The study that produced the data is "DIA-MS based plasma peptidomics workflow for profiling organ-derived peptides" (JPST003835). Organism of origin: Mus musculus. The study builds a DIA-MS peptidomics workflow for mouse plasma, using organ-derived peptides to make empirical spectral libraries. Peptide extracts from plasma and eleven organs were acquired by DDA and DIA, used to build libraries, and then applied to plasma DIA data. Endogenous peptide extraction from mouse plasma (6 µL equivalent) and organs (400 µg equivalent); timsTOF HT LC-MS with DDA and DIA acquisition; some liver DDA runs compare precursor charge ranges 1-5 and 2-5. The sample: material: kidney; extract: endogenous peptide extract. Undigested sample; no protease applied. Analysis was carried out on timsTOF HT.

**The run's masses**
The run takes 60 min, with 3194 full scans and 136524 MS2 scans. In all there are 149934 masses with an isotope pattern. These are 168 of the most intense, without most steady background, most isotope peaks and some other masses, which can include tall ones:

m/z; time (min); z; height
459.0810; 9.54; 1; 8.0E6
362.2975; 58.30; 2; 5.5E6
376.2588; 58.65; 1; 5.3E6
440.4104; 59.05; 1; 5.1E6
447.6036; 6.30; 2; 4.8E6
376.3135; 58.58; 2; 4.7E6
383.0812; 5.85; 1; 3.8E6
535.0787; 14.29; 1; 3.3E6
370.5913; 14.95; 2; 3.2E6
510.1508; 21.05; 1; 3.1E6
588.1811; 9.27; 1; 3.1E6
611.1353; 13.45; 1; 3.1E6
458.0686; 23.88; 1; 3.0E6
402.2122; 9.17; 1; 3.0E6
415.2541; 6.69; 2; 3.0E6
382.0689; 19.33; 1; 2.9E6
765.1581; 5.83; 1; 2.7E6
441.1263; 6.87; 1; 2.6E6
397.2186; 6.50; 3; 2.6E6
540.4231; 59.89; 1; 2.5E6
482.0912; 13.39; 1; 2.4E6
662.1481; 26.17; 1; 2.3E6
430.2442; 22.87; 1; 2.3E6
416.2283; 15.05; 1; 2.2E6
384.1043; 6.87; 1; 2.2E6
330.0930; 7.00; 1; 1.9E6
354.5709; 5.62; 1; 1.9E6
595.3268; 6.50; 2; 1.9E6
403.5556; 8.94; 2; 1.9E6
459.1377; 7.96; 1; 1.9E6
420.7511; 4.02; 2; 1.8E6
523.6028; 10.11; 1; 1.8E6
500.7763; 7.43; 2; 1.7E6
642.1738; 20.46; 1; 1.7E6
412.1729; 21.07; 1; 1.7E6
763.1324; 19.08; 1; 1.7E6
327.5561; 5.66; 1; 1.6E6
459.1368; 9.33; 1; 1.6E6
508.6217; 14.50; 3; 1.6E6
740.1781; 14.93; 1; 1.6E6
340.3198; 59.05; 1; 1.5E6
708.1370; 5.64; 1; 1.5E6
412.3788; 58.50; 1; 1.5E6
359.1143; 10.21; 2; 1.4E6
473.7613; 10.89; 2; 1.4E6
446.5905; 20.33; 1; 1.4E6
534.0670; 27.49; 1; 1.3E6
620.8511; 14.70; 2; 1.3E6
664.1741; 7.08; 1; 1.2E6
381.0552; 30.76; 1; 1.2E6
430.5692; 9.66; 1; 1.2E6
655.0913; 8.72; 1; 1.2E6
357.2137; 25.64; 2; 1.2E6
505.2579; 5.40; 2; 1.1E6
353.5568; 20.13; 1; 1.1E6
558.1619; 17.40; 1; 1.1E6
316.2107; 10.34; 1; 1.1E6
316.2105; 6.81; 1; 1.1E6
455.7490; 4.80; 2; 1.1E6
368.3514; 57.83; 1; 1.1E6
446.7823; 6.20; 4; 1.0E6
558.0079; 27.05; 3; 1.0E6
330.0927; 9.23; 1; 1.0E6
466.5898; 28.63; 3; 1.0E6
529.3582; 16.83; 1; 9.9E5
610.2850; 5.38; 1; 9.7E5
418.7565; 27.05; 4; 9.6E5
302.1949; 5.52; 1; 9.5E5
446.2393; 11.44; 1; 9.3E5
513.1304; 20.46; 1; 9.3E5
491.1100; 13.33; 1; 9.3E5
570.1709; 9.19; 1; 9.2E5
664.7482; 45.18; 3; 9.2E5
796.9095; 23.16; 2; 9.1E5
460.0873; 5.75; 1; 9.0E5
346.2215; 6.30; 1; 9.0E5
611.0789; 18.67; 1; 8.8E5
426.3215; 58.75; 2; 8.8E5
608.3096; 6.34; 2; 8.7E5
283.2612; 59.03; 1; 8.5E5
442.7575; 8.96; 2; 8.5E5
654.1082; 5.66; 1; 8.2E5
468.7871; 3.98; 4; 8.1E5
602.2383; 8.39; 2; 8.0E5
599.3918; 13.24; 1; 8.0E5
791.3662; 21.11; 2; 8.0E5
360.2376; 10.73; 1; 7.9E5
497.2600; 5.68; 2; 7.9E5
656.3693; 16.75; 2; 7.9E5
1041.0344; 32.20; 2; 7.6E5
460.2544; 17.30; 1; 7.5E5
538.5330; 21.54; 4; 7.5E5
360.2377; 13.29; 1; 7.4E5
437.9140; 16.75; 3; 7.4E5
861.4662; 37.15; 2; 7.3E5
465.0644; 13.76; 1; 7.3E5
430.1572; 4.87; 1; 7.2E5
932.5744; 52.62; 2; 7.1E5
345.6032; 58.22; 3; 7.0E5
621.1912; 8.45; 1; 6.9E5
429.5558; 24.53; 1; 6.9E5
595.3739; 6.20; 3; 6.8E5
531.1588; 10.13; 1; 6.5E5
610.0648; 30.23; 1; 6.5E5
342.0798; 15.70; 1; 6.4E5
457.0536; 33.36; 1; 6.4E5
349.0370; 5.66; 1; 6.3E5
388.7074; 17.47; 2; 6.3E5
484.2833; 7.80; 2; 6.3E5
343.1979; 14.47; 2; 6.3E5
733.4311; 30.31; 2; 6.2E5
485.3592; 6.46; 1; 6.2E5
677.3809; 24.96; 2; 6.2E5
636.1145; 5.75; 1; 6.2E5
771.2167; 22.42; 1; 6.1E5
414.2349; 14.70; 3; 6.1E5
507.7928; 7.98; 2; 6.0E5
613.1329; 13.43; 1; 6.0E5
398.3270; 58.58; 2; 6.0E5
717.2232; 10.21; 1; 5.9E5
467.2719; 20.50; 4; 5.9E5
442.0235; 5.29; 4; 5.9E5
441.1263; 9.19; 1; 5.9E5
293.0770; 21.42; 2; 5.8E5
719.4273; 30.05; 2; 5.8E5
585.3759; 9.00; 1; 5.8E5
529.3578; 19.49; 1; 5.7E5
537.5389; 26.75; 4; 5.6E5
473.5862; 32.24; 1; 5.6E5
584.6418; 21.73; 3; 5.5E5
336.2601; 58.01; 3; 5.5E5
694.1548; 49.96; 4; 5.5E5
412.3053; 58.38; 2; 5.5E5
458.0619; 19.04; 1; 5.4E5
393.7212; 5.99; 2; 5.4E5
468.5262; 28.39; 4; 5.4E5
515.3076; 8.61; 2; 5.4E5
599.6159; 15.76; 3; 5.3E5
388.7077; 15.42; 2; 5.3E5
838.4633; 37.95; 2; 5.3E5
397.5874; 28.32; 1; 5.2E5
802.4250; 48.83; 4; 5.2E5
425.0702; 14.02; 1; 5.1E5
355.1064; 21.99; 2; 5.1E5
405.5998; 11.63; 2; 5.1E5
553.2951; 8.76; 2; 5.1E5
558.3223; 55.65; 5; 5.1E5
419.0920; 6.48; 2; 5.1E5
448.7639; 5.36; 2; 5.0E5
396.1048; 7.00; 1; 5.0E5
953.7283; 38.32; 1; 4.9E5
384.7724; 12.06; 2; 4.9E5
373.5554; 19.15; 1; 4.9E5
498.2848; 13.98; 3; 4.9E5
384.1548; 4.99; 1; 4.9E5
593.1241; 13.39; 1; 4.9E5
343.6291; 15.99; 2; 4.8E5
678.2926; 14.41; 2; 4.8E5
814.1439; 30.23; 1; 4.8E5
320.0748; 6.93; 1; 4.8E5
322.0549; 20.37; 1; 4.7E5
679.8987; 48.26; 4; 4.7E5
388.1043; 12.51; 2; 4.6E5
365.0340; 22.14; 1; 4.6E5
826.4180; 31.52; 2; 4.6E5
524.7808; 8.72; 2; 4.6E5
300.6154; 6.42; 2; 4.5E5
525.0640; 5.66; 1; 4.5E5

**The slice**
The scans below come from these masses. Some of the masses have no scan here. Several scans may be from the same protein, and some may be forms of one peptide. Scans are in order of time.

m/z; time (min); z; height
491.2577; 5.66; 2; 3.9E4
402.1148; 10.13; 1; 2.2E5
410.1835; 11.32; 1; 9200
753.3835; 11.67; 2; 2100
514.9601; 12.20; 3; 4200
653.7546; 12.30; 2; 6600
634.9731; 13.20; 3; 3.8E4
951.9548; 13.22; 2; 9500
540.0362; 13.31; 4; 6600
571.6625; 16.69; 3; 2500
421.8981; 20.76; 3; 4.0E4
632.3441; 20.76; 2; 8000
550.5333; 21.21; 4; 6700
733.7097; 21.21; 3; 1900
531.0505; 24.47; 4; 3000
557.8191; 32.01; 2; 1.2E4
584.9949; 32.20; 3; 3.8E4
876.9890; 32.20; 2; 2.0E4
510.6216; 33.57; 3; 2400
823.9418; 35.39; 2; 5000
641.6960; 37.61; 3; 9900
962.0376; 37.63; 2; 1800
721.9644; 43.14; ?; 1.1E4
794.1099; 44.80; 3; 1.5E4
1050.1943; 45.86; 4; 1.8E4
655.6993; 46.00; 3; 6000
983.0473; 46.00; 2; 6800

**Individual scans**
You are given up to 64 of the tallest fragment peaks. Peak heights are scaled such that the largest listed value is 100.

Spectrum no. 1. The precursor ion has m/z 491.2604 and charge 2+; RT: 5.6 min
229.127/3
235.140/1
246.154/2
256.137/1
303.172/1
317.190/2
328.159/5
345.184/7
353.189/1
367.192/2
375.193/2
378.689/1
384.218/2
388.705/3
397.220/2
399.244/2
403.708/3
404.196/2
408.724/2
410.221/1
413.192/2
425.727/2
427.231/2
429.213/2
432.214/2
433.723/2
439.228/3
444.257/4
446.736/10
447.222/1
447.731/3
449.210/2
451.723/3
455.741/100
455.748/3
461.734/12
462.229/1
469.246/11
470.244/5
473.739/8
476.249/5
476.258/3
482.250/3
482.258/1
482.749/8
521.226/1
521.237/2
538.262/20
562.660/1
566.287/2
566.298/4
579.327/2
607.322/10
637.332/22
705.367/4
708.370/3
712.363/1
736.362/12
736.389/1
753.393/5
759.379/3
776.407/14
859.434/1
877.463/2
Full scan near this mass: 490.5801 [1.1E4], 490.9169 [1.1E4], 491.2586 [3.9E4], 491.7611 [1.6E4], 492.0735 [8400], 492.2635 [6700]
Interpreted peaks: 246.154 = y2, 375.193 = y3, 538.262 = y4, 637.332 = y5, 397.220 = y6^2+, 345.184 = b3, 444.257 = b4, 607.322 = b5, 736.362 = b6, 446.736 = b7^2+, 229.127 = y2-NH3, 521.237 = y4-NH3, 776.407 = y6-NH3, 388.705 = y6-NH3^2+, 877.463 = y7-NH3, 439.228 = y7-NH3^2+, 328.159 = b3-NH3, 427.231 = b4-NH3, 317.190 = a3, 579.327 = a5, 708.370 = a6, 482.250 = precursor-H2O^2+, 482.749 = precursor-NH3^2+
Putative peptide: STRVYERA - high, 99%
Protein: Fatty acid-binding protein, adipocyte (Fabp4, P04117)

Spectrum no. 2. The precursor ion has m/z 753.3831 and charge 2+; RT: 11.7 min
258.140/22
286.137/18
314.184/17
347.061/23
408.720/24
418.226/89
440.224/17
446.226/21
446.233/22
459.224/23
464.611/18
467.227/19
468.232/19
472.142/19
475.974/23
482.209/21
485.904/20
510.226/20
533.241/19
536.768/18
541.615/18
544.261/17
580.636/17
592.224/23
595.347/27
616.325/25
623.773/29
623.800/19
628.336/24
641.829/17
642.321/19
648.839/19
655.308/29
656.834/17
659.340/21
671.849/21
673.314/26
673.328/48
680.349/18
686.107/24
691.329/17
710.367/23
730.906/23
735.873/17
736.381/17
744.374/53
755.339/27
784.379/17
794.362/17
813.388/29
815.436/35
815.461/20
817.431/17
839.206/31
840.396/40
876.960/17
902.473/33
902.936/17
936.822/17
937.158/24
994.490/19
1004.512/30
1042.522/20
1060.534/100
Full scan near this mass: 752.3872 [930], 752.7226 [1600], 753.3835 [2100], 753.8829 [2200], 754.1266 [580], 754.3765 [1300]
Interpreted peaks: 815.436 = y7, 902.473 = y8, 1060.534 = y10, 659.340 = y13^2+, 446.226 = b5, 691.329 = b8, 623.800 = b13^2+, 680.349 = b14^2+, 1042.522 = y10-H2O, 673.314 = b8-H2O, 744.374 = precursor-H2O^2+, 286.137 = TSP internal
Putative peptide: STSGIGTSPSQRSLQ - fairly high, 90%
Protein: Coronin-7 (Coro7, Q9D2V7)

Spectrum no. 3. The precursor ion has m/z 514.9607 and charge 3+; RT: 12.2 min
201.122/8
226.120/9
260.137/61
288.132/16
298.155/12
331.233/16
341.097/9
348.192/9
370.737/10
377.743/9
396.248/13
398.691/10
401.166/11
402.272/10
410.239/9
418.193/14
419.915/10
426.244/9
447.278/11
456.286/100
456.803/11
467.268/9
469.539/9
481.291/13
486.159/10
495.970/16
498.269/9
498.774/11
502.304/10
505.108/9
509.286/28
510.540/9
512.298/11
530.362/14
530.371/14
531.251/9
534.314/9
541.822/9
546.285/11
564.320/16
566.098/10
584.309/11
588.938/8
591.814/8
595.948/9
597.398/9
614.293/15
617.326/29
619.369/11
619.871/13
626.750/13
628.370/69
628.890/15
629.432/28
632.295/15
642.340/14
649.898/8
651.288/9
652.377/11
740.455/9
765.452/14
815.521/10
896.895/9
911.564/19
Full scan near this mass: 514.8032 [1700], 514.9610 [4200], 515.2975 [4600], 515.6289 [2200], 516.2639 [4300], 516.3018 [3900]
Interpreted peaks: 331.233 = y3, 402.272 = y4, 530.362 = y5, 629.432 = y6, 911.564 = y9, 456.286 = y9^2+, 564.320 = y11^2+, 628.370 = y12^2+, 288.132 = b2, 632.295 = b5, 642.340 = b12^2+, 740.455 = y7-NH3, 370.737 = y7-NH3^2+, 512.298 = y10-NH3^2+, 619.369 = y12-H2O^2+, 614.293 = b5-H2O, 260.137 = a2, 509.286 = precursor-NH3^3+, 531.251 = WKSE internal, 619.871 = y12-H2O^2+ isotope
Putative peptide: TWKSEPGQVKAAIK - high, 99%
Protein: Aldo-keto reductase family 1 member A1 (Akr1a1, Q9JII6)

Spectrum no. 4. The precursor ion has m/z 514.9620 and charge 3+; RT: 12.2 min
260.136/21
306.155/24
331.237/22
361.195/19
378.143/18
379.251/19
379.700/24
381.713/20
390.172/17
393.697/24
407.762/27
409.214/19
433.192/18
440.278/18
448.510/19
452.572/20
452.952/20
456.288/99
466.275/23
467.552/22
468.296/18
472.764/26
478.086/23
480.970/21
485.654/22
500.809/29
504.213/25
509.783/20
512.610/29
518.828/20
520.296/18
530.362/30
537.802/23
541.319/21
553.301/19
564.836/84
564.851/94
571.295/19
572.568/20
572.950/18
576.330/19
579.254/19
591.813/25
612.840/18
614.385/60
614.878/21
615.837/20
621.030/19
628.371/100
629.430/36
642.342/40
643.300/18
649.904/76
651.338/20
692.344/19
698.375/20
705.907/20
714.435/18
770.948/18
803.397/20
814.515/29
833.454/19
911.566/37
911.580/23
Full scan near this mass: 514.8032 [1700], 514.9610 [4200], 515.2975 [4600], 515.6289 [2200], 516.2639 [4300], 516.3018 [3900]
The same precursor as scan 3 and at about the same time. Recurring here: that scan's b12^2+, y3, y5, y6, y9, y9^2+ and y12^2+.
Interpreted peaks: 331.237 = y3, 530.362 = y5, 629.430 = y6, 379.251 = y7^2+, 814.515 = y8, 407.762 = y8^2+, 911.566 = y9, 456.288 = y9^2+, 628.371 = y12^2+, 393.697 = b7^2+, 571.295 = b10^2+, 642.342 = b12^2+, 260.136 = a2
Putative peptide: TWKSEPGQVKAAIK - high, 99%
Protein: Aldo-keto reductase family 1 member A1 (Akr1a1, Q9JII6)

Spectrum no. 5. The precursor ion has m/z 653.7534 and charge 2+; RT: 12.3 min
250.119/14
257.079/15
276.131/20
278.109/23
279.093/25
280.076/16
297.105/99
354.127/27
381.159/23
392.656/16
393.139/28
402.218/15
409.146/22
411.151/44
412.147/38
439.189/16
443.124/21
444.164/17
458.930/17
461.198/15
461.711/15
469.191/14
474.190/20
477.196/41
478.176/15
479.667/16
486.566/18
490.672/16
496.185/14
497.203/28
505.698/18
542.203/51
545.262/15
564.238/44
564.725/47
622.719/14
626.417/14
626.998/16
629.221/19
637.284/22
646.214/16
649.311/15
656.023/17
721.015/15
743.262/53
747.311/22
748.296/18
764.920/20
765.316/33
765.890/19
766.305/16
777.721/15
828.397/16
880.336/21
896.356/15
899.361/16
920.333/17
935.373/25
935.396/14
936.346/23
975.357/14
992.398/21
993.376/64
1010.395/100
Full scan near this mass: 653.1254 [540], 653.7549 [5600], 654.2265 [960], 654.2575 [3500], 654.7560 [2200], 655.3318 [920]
Interpreted peaks: 297.105 = y2, 354.127 = y3, 411.151 = y4, 629.221 = y6, 743.262 = y7, 564.238 = b6, 765.316 = b8, 896.356 = b9, 1010.395 = b11, 279.093 = y2-H2O, 393.139 = y4-H2O, 936.346 = b10-NH3, 993.376 = b11-NH3
Putative peptide: AGYSGQNSMGGYD - high, 99%
Protein: Heterogeneous nuclear ribonucleoprotein F (Hnrnpf, Q9Z2X1)

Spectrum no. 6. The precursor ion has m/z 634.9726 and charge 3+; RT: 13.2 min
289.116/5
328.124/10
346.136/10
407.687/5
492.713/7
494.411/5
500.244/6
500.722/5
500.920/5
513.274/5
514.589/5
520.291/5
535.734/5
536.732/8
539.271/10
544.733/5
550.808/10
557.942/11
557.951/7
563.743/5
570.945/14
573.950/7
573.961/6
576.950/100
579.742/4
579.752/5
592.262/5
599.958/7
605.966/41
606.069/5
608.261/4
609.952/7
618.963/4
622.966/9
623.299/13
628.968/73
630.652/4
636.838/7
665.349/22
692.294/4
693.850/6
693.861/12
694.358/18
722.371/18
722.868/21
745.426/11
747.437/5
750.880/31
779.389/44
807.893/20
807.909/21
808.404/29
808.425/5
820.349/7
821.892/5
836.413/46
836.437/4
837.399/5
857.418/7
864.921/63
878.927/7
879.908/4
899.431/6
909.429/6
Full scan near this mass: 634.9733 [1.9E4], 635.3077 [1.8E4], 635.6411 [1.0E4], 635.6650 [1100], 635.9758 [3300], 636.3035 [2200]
Interpreted peaks: 745.426 = y7, 550.808 = y11^2+, 636.838 = y13^2+, 665.349 = y14^2+, 693.861 = y15^2+, 722.371 = y16^2+, 750.880 = y17^2+, 779.389 = y18^2+, 807.893 = y19^2+, 836.413 = y20^2+, 557.942 = y20^3+, 864.921 = y21^2+, 576.950 = y21^3+, 605.966 = y22^3+, 289.116 = b4, 346.136 = b5, 579.752 = b16^2+, 608.261 = b17^2+, 821.892 = b21^2+, 899.431 = y22-H2O^2+, 328.124 = b5-H2O, 628.968 = precursor-H2O^3+, 694.358 = y15^2+ isotope, 722.868 = y16^2+ isotope
Putative peptide: SSGGGGGGGGGDRGAAGASRLLE - high, 99%
Protein: Glycine dehydrogenase (decarboxylating), mitochondrial (Gldc, Q91W43)

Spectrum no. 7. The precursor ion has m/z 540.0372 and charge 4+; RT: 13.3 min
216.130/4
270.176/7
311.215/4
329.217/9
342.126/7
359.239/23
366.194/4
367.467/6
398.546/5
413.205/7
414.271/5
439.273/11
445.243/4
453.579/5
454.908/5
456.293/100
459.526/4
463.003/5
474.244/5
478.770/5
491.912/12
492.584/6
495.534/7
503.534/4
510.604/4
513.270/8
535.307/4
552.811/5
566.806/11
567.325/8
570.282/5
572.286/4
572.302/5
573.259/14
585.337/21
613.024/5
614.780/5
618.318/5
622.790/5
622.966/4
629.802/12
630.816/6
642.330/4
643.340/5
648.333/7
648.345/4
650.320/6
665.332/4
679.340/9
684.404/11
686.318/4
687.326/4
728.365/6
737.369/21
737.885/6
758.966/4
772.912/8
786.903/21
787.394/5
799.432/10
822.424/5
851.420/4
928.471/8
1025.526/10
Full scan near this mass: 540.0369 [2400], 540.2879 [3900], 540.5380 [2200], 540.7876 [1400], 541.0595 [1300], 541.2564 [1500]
Interpreted peaks: 359.239 = y3, 456.293 = y4, 585.337 = y5, 684.404 = y6, 799.432 = y7, 928.471 = y8, 1025.526 = y9, 513.270 = y9^2+, 650.320 = y11^2+, 329.217 = b3, 566.806 = b9^2+, 737.369 = b12^2+, 491.912 = b12^3+, 786.903 = b13^2+, 851.420 = b14^2+, 439.273 = y4-NH3, 567.325 = y5-H2O, 728.365 = b12-H2O^2+
Putative peptide: SKLWNTKHHPEDVEPALR - high, 99%
Protein: Aldo-keto reductase family 1 member A1 (Akr1a1, Q9JII6)

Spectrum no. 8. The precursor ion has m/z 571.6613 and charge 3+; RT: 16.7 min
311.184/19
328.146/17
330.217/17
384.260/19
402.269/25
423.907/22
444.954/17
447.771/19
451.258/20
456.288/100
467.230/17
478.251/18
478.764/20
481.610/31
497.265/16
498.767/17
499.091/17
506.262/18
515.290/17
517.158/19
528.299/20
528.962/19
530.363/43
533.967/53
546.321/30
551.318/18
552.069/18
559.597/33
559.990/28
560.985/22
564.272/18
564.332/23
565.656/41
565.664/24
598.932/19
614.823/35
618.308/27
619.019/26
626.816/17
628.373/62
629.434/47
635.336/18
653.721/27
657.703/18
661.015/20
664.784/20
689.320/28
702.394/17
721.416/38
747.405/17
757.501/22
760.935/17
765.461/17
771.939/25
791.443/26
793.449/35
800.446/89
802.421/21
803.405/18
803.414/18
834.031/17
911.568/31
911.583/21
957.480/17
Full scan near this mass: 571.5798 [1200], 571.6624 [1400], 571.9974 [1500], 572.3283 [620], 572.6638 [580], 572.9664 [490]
Compared with scan 4, the neutral mass is about 170.10 Da heavier. Recurring here: scan 4's y5, y6, y9, y9^2+ and y12^2+.
Interpreted peaks: 402.269 = y4, 530.363 = y5, 629.434 = y6, 757.501 = y7, 911.568 = y9, 456.288 = y9^2+, 564.332 = y11^2+, 628.373 = y12^2+, 721.416 = y13^2+, 771.939 = y14^2+, 800.446 = y15^2+, 533.967 = y15^3+, 802.421 = b7, 384.260 = y4-H2O, 447.771 = y9-NH3^2+, 791.443 = y15-H2O^2+, 565.656 = precursor-H2O^3+
Putative peptide: LGTWKSEPGQVKAAIK - high, 99%
Protein: Aldo-keto reductase family 1 member A1 (Akr1a1, Q9JII6)

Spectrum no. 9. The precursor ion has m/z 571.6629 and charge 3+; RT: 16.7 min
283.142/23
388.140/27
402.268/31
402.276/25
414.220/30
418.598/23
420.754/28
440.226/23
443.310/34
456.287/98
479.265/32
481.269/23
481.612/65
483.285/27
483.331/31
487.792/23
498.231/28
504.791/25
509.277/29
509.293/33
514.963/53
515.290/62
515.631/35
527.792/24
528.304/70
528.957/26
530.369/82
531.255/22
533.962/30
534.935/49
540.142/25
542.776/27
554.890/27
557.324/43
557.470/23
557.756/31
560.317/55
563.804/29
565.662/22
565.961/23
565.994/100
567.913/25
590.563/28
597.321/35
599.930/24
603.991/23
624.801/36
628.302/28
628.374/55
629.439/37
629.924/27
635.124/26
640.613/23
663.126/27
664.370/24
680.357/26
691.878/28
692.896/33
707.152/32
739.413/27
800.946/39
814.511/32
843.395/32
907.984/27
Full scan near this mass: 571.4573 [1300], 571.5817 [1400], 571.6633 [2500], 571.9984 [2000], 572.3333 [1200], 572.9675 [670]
Same precursor as scan 8 and at about the same time. The peaks in common include scan 8's y4, y5, y6, y9^2+ and y12^2+.
Interpreted peaks: 402.268 = y4, 530.369 = y5, 629.439 = y6, 814.511 = y8, 456.287 = y9^2+, 628.374 = y12^2+, 514.963 = y14^3+, 542.776 = b10^2+, 691.878 = b13^2+, 440.226 = b4-H2O, 565.662 = precursor-H2O^3+, 565.994 = precursor-NH3^3+, 283.142 = PGQ internal, 531.255 = WKSE internal
Putative peptide: LGTWKSEPGQVKAAIK - fairly high, 90%
Protein: Aldo-keto reductase family 1 member A1 (Akr1a1, Q9JII6)

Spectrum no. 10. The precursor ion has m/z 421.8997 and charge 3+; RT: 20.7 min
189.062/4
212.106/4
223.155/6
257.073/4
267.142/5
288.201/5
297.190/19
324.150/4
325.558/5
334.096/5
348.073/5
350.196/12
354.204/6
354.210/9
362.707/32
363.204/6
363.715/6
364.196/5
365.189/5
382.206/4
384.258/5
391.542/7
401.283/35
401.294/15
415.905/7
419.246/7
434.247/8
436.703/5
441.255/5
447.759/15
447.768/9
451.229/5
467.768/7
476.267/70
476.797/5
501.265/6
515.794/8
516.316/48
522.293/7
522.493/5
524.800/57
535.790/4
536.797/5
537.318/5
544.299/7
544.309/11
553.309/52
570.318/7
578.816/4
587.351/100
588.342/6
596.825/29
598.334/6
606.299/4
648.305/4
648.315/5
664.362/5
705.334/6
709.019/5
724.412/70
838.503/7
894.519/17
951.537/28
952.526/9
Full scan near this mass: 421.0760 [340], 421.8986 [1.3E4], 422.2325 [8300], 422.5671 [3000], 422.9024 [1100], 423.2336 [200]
Interpreted peaks: 288.201 = y2, 401.283 = y3, 516.316 = y4, 587.351 = y5, 724.412 = y6, 362.707 = y6^2+, 419.246 = y7^2+, 894.519 = y8, 447.759 = y8^2+, 951.537 = y9, 476.267 = y9^2+, 524.800 = y10^2+, 553.309 = y11^2+, 596.825 = y12^2+, 384.258 = y3-NH3, 570.318 = y5-NH3, 467.768 = y9-NH3^2+, 515.794 = y10-H2O^2+, 544.299 = y11-H2O^2+
Putative peptide: ASGPGGLHADLLR - high, 99%
Protein: Succinate-semialdehyde dehydrogenase, mitochondrial (Aldh5a1, Q8BWF0)

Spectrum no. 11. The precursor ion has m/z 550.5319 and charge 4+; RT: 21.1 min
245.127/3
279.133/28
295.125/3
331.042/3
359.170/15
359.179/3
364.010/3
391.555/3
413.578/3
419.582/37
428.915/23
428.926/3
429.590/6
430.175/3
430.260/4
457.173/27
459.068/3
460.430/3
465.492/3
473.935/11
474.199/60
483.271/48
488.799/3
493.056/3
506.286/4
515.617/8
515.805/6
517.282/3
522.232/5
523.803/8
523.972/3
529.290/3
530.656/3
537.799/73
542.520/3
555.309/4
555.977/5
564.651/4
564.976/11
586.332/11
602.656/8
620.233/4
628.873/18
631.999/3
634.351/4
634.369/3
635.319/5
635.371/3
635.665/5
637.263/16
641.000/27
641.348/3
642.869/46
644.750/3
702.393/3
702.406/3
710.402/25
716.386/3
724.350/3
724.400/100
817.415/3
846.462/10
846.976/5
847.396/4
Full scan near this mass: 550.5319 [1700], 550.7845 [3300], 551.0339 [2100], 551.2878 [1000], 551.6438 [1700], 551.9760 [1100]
Interpreted peaks: 279.133 = y2, 537.799 = b10^2+, 586.332 = b11^2+, 642.869 = b12^2+, 428.915 = b12^3+, 724.400 = b13^2+, 483.271 = b13^3+, 515.617 = b14^3+, 846.462 = b15^2+, 564.651 = b15^3+, 602.656 = b16^3+, 641.000 = b17^3+, 637.263 = y5-H2O, 529.290 = b10-NH3^2+, 634.351 = b12-NH3^2+, 245.127 = PF internal, 359.170 = PFN internal, 474.199 = PFND internal, 522.232 = YPFN internal
Putative peptide: GKRVPRDAGHPLYPFNDPY - fairly high, 90%
Protein: Aldo-keto reductase family 1 member A1 (Akr1a1, Q9JII6)

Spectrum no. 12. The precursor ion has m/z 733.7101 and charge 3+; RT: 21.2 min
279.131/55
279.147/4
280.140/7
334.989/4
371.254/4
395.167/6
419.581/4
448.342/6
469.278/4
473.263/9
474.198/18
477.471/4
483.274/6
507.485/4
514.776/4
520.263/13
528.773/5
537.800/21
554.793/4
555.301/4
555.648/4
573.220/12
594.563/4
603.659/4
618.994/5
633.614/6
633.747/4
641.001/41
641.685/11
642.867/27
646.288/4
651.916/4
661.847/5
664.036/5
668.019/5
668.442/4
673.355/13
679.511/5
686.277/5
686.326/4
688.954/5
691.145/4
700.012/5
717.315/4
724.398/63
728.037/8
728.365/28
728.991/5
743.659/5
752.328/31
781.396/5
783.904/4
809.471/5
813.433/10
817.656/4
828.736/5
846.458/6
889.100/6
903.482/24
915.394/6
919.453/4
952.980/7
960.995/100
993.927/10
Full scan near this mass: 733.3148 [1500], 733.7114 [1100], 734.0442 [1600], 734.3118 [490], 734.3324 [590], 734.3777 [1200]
Same neutral mass as scan 11, in a different charge state and at about the same time. Recurring here: that scan's b10^2+, b12^2+, b13^2+, b15^2+ and y2.
Interpreted peaks: 279.131 = y2, 752.328 = y6, 915.394 = y7, 809.471 = b7, 469.278 = b9^2+, 537.800 = b10^2+, 642.867 = b12^2+, 724.398 = b13^2+, 846.458 = b15^2+, 903.482 = b16^2+, 960.995 = b17^2+, 728.037 = precursor-NH3^3+, 474.198 = PFND internal
Putative peptide: GKRVPRDAGHPLYPFNDPY - fairly high, 90%
Protein: Aldo-keto reductase family 1 member A1 (Akr1a1, Q9JII6)

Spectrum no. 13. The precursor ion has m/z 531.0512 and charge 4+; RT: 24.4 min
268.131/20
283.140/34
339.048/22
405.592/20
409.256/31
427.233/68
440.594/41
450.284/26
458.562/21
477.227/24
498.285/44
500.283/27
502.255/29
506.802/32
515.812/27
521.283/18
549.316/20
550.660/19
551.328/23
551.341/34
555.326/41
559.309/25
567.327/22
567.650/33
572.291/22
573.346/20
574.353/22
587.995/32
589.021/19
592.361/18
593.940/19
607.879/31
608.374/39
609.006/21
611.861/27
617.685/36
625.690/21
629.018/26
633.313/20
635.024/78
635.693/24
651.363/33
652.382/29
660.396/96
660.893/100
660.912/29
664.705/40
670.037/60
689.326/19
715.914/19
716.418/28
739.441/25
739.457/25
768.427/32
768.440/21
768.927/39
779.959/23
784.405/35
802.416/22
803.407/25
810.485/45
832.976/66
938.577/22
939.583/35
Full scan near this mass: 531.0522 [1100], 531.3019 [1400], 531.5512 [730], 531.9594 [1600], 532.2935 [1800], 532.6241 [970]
Relative to scan 9, this peptide measures about 408.21 Da heavier. Shifted by that mass, divided by the ion's charge: that scan's y4 to 810.485 (y8 here), y5 to 938.577 (y9 here), y9^2+ to 660.396 (y13^2+ here).
Interpreted peaks: 427.233 = y4, 555.326 = y5, 739.441 = y7, 810.485 = y8, 938.577 = y9, 611.861 = y12^2+, 660.396 = y13^2+, 440.594 = y13^3+, 768.427 = y15^2+, 670.037 = y19^3+, 802.416 = b7, 635.024 = b18^3+, 574.353 = y11-H2O^2+, 715.914 = y14-H2O^2+, 784.405 = b7-H2O, 283.140 = PGQ internal, 450.284 = AIKH internal, 660.893 = y13^2+ isotope, 716.418 = y14-H2O^2+ isotope, 768.927 = y15^2+ isotope
Putative peptide: LGTWKSEPGQVKAAIKHALS - high, 99%
Protein: Aldo-keto reductase family 1 member A1 (Akr1a1, Q9JII6)

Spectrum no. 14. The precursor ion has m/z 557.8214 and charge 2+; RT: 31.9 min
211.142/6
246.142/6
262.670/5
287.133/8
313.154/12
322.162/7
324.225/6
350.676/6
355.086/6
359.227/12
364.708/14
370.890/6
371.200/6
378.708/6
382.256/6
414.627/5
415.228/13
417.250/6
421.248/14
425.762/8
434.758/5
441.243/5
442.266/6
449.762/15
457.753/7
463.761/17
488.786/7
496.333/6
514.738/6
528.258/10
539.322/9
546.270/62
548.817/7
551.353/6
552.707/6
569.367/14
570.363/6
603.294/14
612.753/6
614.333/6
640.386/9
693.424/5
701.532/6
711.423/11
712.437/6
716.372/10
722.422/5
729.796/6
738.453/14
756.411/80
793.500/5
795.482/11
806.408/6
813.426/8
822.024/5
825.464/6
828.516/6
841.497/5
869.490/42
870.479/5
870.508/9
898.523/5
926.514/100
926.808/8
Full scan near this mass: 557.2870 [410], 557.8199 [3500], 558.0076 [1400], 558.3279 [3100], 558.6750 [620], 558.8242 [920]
Interpreted peaks: 246.142 = y3, 359.227 = y4, 569.367 = y6, 828.516 = y8, 287.133 = b3, 415.228 = b4, 546.270 = b5, 322.162 = b6^2+, 756.411 = b7, 378.708 = b7^2+, 869.490 = b8, 926.514 = b9, 463.761 = b9^2+, 528.258 = b5-H2O, 313.154 = b6-H2O^2+, 841.497 = a8, 898.523 = a9, 548.817 = precursor-H2O^2+, 211.142 = PL internal
Putative peptide: TGQKMPLIGLG - high, 99%
Protein: Aldo-keto reductase family 1 member A1 (Akr1a1, Q9JII6)

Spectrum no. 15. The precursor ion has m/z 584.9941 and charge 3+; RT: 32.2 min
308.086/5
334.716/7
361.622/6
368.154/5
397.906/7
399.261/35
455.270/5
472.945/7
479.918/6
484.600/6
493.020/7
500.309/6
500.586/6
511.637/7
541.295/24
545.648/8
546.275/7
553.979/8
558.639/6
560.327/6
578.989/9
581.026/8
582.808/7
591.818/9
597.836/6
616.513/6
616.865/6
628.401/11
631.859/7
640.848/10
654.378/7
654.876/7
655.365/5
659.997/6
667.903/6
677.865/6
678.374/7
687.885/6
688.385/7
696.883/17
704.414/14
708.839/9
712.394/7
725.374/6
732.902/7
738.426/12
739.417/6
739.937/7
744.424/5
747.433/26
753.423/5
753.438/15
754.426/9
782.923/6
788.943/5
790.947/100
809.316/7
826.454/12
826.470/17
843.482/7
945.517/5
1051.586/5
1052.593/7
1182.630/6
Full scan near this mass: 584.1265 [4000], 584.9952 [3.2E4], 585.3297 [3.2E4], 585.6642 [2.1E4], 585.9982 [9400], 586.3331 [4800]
Interpreted peaks: 399.261 = y4, 843.482 = y8, 541.295 = y10^2+, 597.836 = y11^2+, 654.378 = y12^2+, 747.433 = y14^2+, 790.947 = y15^2+, 826.470 = y16^2+, 677.865 = b13^2+, 782.923 = b15^2+, 826.454 = y8-NH3, 738.426 = y14-H2O^2+, 578.989 = precursor-H2O^3+, 455.270 = MPLI internal, 654.876 = y12^2+ isotope
Putative peptide: TASSVLLHTGQKMPLIG - high, 99%
Protein: Aldo-keto reductase family 1 member A1 (Akr1a1, Q9JII6)

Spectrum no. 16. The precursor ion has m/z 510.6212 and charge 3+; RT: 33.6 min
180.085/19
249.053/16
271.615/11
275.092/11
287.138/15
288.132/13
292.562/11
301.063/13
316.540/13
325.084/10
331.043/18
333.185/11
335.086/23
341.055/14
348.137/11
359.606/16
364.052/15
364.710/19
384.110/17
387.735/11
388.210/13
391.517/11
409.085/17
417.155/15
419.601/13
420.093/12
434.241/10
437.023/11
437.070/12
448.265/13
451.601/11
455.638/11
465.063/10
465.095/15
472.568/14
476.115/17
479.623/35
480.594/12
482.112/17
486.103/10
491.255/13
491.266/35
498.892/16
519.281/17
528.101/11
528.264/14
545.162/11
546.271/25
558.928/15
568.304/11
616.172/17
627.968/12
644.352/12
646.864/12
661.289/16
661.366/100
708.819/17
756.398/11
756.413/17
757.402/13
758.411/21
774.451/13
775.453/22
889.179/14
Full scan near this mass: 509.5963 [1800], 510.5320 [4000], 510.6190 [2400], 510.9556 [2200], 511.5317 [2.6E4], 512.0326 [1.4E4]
Against scan 14, this peptide measures about 415.21 Da heavier. Shared peaks include scan 14's b3, b5 and b7. Shifted by that mass: that scan's y3 to 661.366 (y6 here), y4 to 774.451 (y7 here).
Interpreted peaks: 434.241 = y3, 491.266 = y4, 661.366 = y6, 774.451 = y7, 387.735 = y7^2+, 287.138 = b3, 546.271 = b5, 756.413 = b7, 644.352 = y6-NH3, 528.264 = b5-H2O
Putative peptide: TGQKMPLIGLGTWK - fairly high, 90%
Protein: Aldo-keto reductase family 1 member A1 (Akr1a1, Q9JII6)

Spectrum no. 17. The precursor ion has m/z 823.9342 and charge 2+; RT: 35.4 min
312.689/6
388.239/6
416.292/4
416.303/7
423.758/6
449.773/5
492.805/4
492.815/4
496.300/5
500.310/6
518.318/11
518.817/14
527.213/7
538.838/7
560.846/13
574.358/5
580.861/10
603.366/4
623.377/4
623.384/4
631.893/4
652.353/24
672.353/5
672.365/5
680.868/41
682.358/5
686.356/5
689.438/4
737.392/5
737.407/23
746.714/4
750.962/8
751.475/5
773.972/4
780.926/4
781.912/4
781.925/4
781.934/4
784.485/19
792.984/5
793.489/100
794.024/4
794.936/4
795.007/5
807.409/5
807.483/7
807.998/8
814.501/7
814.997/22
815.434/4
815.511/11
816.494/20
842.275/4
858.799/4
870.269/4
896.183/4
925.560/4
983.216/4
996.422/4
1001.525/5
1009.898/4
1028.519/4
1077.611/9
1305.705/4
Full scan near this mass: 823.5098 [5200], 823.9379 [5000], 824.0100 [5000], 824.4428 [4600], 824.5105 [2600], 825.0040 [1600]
Interpreted peaks: 416.303 = y3, 1077.611 = y10, 652.353 = y12^2+, 680.868 = y13^2+, 737.407 = y14^2+, 672.353 = y13-NH3^2+, 815.434 = precursor-NH3^2+, 527.213 = PEGGEG internal
Putative peptide: (+42.01)-MLGPEGGEGYVVKLR - medium, 75%
Protein: Heterogeneous nuclear ribonucleoprotein F (Hnrnpf, Q9Z2X1), if the peptide is right

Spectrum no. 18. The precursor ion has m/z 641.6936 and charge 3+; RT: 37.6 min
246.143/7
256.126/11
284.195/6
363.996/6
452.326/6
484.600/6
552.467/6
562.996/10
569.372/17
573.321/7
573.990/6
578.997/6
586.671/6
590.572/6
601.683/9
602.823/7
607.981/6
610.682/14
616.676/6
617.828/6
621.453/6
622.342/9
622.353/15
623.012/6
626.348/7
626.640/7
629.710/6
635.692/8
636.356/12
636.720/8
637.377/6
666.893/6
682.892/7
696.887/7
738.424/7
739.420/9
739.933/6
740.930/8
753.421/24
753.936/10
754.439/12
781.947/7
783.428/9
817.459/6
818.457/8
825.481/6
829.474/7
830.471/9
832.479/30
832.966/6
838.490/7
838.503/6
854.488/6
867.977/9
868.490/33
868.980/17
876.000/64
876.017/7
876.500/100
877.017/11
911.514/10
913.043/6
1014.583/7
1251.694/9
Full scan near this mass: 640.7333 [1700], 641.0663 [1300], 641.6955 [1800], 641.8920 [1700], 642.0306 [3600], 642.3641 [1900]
Relative to scan 15, this peptide measures about 170.10 Da heavier. Shifted by that mass, divided by the ion's charge: scan 15's b15^2+ to 867.977 (b17^2+ here), y4 to 569.372 (y6 here), y10^2+ to 626.348 (y12^2+ here), y11^2+ to 682.892 (y13^2+ here), y12^2+ to 739.420 (y14^2+ here).
Interpreted peaks: 246.143 = y3, 569.372 = y6, 1251.694 = y12, 626.348 = y12^2+, 682.892 = y13^2+, 739.420 = y14^2+, 832.479 = y16^2+, 876.000 = y17^2+, 911.514 = y18^2+, 867.977 = b17^2+, 617.828 = y12-NH3^2+, 830.471 = b16-H2O^2+, 635.692 = precursor-H2O^3+, 284.195 = LIG internal, 876.500 = y17^2+ isotope
Putative peptide: TASSVLLHTGQKMPLIGLG - high, 99%
Protein: Aldo-keto reductase family 1 member A1 (Akr1a1, Q9JII6)

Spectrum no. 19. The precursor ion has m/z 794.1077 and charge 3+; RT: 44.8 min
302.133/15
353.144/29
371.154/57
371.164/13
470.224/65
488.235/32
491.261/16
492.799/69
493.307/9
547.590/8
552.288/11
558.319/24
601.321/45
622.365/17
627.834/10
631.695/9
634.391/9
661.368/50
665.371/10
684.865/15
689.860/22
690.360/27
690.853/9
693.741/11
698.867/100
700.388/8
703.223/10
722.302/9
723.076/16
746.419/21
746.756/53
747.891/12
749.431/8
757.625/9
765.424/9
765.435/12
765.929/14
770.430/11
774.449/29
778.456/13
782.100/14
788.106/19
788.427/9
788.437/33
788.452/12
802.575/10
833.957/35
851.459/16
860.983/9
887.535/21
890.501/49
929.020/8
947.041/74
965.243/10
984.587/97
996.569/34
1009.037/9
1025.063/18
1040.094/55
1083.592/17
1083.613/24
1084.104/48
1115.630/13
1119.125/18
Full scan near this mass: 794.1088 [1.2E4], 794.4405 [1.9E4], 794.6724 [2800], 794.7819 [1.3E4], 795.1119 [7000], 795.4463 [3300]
Relative to scan 16, the neutral mass is about 850.46 Da heavier. Recurring here: that scan's y4, y6 and y7.
Interpreted peaks: 491.261 = y4, 661.368 = y6, 774.449 = y7, 887.535 = y8, 984.587 = y9, 492.799 = y9^2+, 1115.630 = y10, 558.319 = y10^2+, 622.365 = y11^2+, 765.424 = y14^2+, 833.957 = y15^2+, 890.501 = y16^2+, 947.041 = y17^2+, 996.569 = y18^2+, 1040.094 = y19^2+, 1083.613 = y20^2+, 1119.125 = y21^2+, 746.419 = y21^3+, 302.133 = b3, 488.235 = b5, 601.321 = b6, 851.459 = b8, 698.867 = b13^2+, 371.154 = b4-H2O, 470.224 = b5-H2O, 689.860 = b13-H2O^2+, 690.360 = b13-NH3^2+, 788.106 = precursor-H2O^3+, 788.427 = precursor-NH3^3+, 746.756 = y21^3+ isotope, 765.929 = y14^2+ isotope, 788.437 = precursor-H2O^3+ isotope
Putative peptide: (+42.01)-TASSVLLHTGQKMPLIGLGTWK - high, 99%
Protein: Aldo-keto reductase family 1 member A1 (Akr1a1, Q9JII6)

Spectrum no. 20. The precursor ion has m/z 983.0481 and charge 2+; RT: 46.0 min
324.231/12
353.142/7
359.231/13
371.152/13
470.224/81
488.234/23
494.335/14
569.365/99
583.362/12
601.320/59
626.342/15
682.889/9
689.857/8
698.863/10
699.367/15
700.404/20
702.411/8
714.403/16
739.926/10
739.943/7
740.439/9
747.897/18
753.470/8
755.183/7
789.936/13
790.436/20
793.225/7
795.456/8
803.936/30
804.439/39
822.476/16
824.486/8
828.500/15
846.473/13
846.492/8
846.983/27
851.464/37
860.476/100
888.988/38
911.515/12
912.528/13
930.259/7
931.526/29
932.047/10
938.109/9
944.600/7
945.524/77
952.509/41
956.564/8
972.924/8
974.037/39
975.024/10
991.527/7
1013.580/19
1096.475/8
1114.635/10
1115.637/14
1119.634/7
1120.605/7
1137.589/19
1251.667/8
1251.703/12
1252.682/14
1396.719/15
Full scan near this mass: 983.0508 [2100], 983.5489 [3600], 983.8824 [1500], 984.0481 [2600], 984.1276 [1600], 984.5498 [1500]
Relative to scan 18, the neutral mass is about 42.02 Da heavier. The peaks in common include that scan's y6, y12^2+, y13^2+ and y18^2+. Shifted by that mass, divided by the ion's charge: scan 18's b17^2+ to 888.988.
Interpreted peaks: 359.231 = y4, 569.365 = y6, 700.404 = y7, 828.500 = y8, 956.564 = y9, 1013.580 = y10, 1114.635 = y11, 626.342 = y12^2+, 682.889 = y13^2+, 911.515 = y18^2+, 488.234 = b5, 601.320 = b6, 714.403 = b7, 851.464 = b8, 952.509 = b9, 1137.589 = b11, 1396.719 = b13, 698.863 = b13^2+, 803.936 = b15^2+, 860.476 = b16^2+, 888.988 = b17^2+, 945.524 = b18^2+, 371.152 = b4-H2O, 470.224 = b5-H2O, 991.527 = b10-H2O, 689.857 = b13-H2O^2+, 974.037 = precursor-H2O^2+, 494.335 = PLIGL internal, 699.367 = b13^2+ isotope, 804.439 = b15^2+ isotope
Putative peptide: (+42.01)-TASSVLLHTGQKMPLIGLG - high, 99%
Protein: Aldo-keto reductase family 1 member A1 (Akr1a1, Q9JII6)

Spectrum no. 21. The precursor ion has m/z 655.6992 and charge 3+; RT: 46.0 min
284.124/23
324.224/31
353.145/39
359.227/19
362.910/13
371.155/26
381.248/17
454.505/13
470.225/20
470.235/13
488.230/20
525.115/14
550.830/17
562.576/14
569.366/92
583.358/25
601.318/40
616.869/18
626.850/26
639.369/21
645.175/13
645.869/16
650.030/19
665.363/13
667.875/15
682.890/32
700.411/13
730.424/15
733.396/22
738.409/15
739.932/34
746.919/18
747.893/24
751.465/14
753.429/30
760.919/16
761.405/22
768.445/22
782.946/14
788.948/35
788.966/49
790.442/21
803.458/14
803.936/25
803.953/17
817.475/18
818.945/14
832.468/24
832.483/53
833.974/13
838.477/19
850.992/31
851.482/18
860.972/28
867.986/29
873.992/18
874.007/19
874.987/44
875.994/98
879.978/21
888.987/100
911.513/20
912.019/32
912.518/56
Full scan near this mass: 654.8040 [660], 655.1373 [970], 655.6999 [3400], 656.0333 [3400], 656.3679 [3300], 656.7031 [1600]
Same neutral mass as scan 20, at another charge and at about the same time. Shared peaks include that scan's b6, b15^2+, b17^2+, y4, y6, y7, y13^2+ and y18^2+.
Interpreted peaks: 359.227 = y4, 569.366 = y6, 700.411 = y7, 682.890 = y13^2+, 788.966 = y15^2+, 832.483 = y16^2+, 875.994 = y17^2+, 911.513 = y18^2+, 488.230 = b5, 601.318 = b6, 803.936 = b15^2+, 888.987 = b17^2+, 730.424 = y14-H2O^2+, 284.124 = b3-H2O, 371.155 = b4-H2O, 470.225 = b5-H2O, 851.482 = b16-H2O^2+, 879.978 = b17-H2O^2+, 650.030 = precursor-NH3^3+, 381.248 = PLIG internal, 912.019 = y18^2+ isotope, 912.518 = y18^2+ 2nd isotope
Putative peptide: (+42.01)-TASSVLLHTGQKMPLIGLG - high, 99%
Protein: Aldo-keto reductase family 1 member A1 (Akr1a1, Q9JII6)

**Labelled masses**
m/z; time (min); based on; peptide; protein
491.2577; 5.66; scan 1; STRVYERA; Fabp4
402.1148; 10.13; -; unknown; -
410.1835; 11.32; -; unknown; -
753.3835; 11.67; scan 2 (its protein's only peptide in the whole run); STSGIGTSPSQRSLQ; Coro7 (rests on one peptide)
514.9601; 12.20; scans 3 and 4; TWKSEPGQVKAAIK; Akr1a1
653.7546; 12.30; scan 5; AGYSGQNSMGGYD; Hnrnpf
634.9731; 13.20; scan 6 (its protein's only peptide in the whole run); SSGGGGGGGGGDRGAAGASRLLE; Gldc (rests on one peptide)
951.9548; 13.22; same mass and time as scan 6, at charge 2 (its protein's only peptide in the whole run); SSGGGGGGGGGDRGAAGASRLLE; Gldc (rests on one peptide)
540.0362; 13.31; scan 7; SKLWNTKHHPEDVEPALR; Akr1a1
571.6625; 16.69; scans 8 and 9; LGTWKSEPGQVKAAIK; Akr1a1
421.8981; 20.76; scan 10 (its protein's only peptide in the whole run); ASGPGGLHADLLR; Aldh5a1 (rests on one peptide)
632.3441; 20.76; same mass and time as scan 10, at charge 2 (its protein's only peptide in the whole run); ASGPGGLHADLLR; Aldh5a1 (rests on one peptide)
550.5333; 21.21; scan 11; GKRVPRDAGHPLYPFNDPY; Akr1a1
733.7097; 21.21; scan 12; GKRVPRDAGHPLYPFNDPY; Akr1a1
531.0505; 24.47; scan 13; LGTWKSEPGQVKAAIKHALS; Akr1a1
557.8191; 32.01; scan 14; TGQKMPLIGLG; Akr1a1
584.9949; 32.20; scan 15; TASSVLLHTGQKMPLIG; Akr1a1
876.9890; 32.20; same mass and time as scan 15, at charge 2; TASSVLLHTGQKMPLIG; Akr1a1
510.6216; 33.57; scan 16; TGQKMPLIGLGTWK; Akr1a1
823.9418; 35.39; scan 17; (+42.01)-MLGPEGGEGYVVKLR (uncertain); Hnrnpf, if the peptide is right
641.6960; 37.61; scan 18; TASSVLLHTGQKMPLIGLG; Akr1a1
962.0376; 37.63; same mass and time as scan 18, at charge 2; TASSVLLHTGQKMPLIGLG; Akr1a1
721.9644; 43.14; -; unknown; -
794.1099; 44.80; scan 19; (+42.01)-TASSVLLHTGQKMPLIGLGTWK; Akr1a1
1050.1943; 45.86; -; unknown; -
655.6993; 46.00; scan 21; (+42.01)-TASSVLLHTGQKMPLIGLG; Akr1a1
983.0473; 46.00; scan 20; (+42.01)-TASSVLLHTGQKMPLIGLG; Akr1a1

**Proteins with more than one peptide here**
- Scans 3, 4, 7, 8, 9, 11, 12, 13, 14, 15, 16, 18, 19, 20 and 21: 10 peptides of Aldo-keto reductase family 1 member A1 (Akr1a1, Q9JII6). These scans cover residues 2-38, 79-96 and 307-325 of its 325 residues.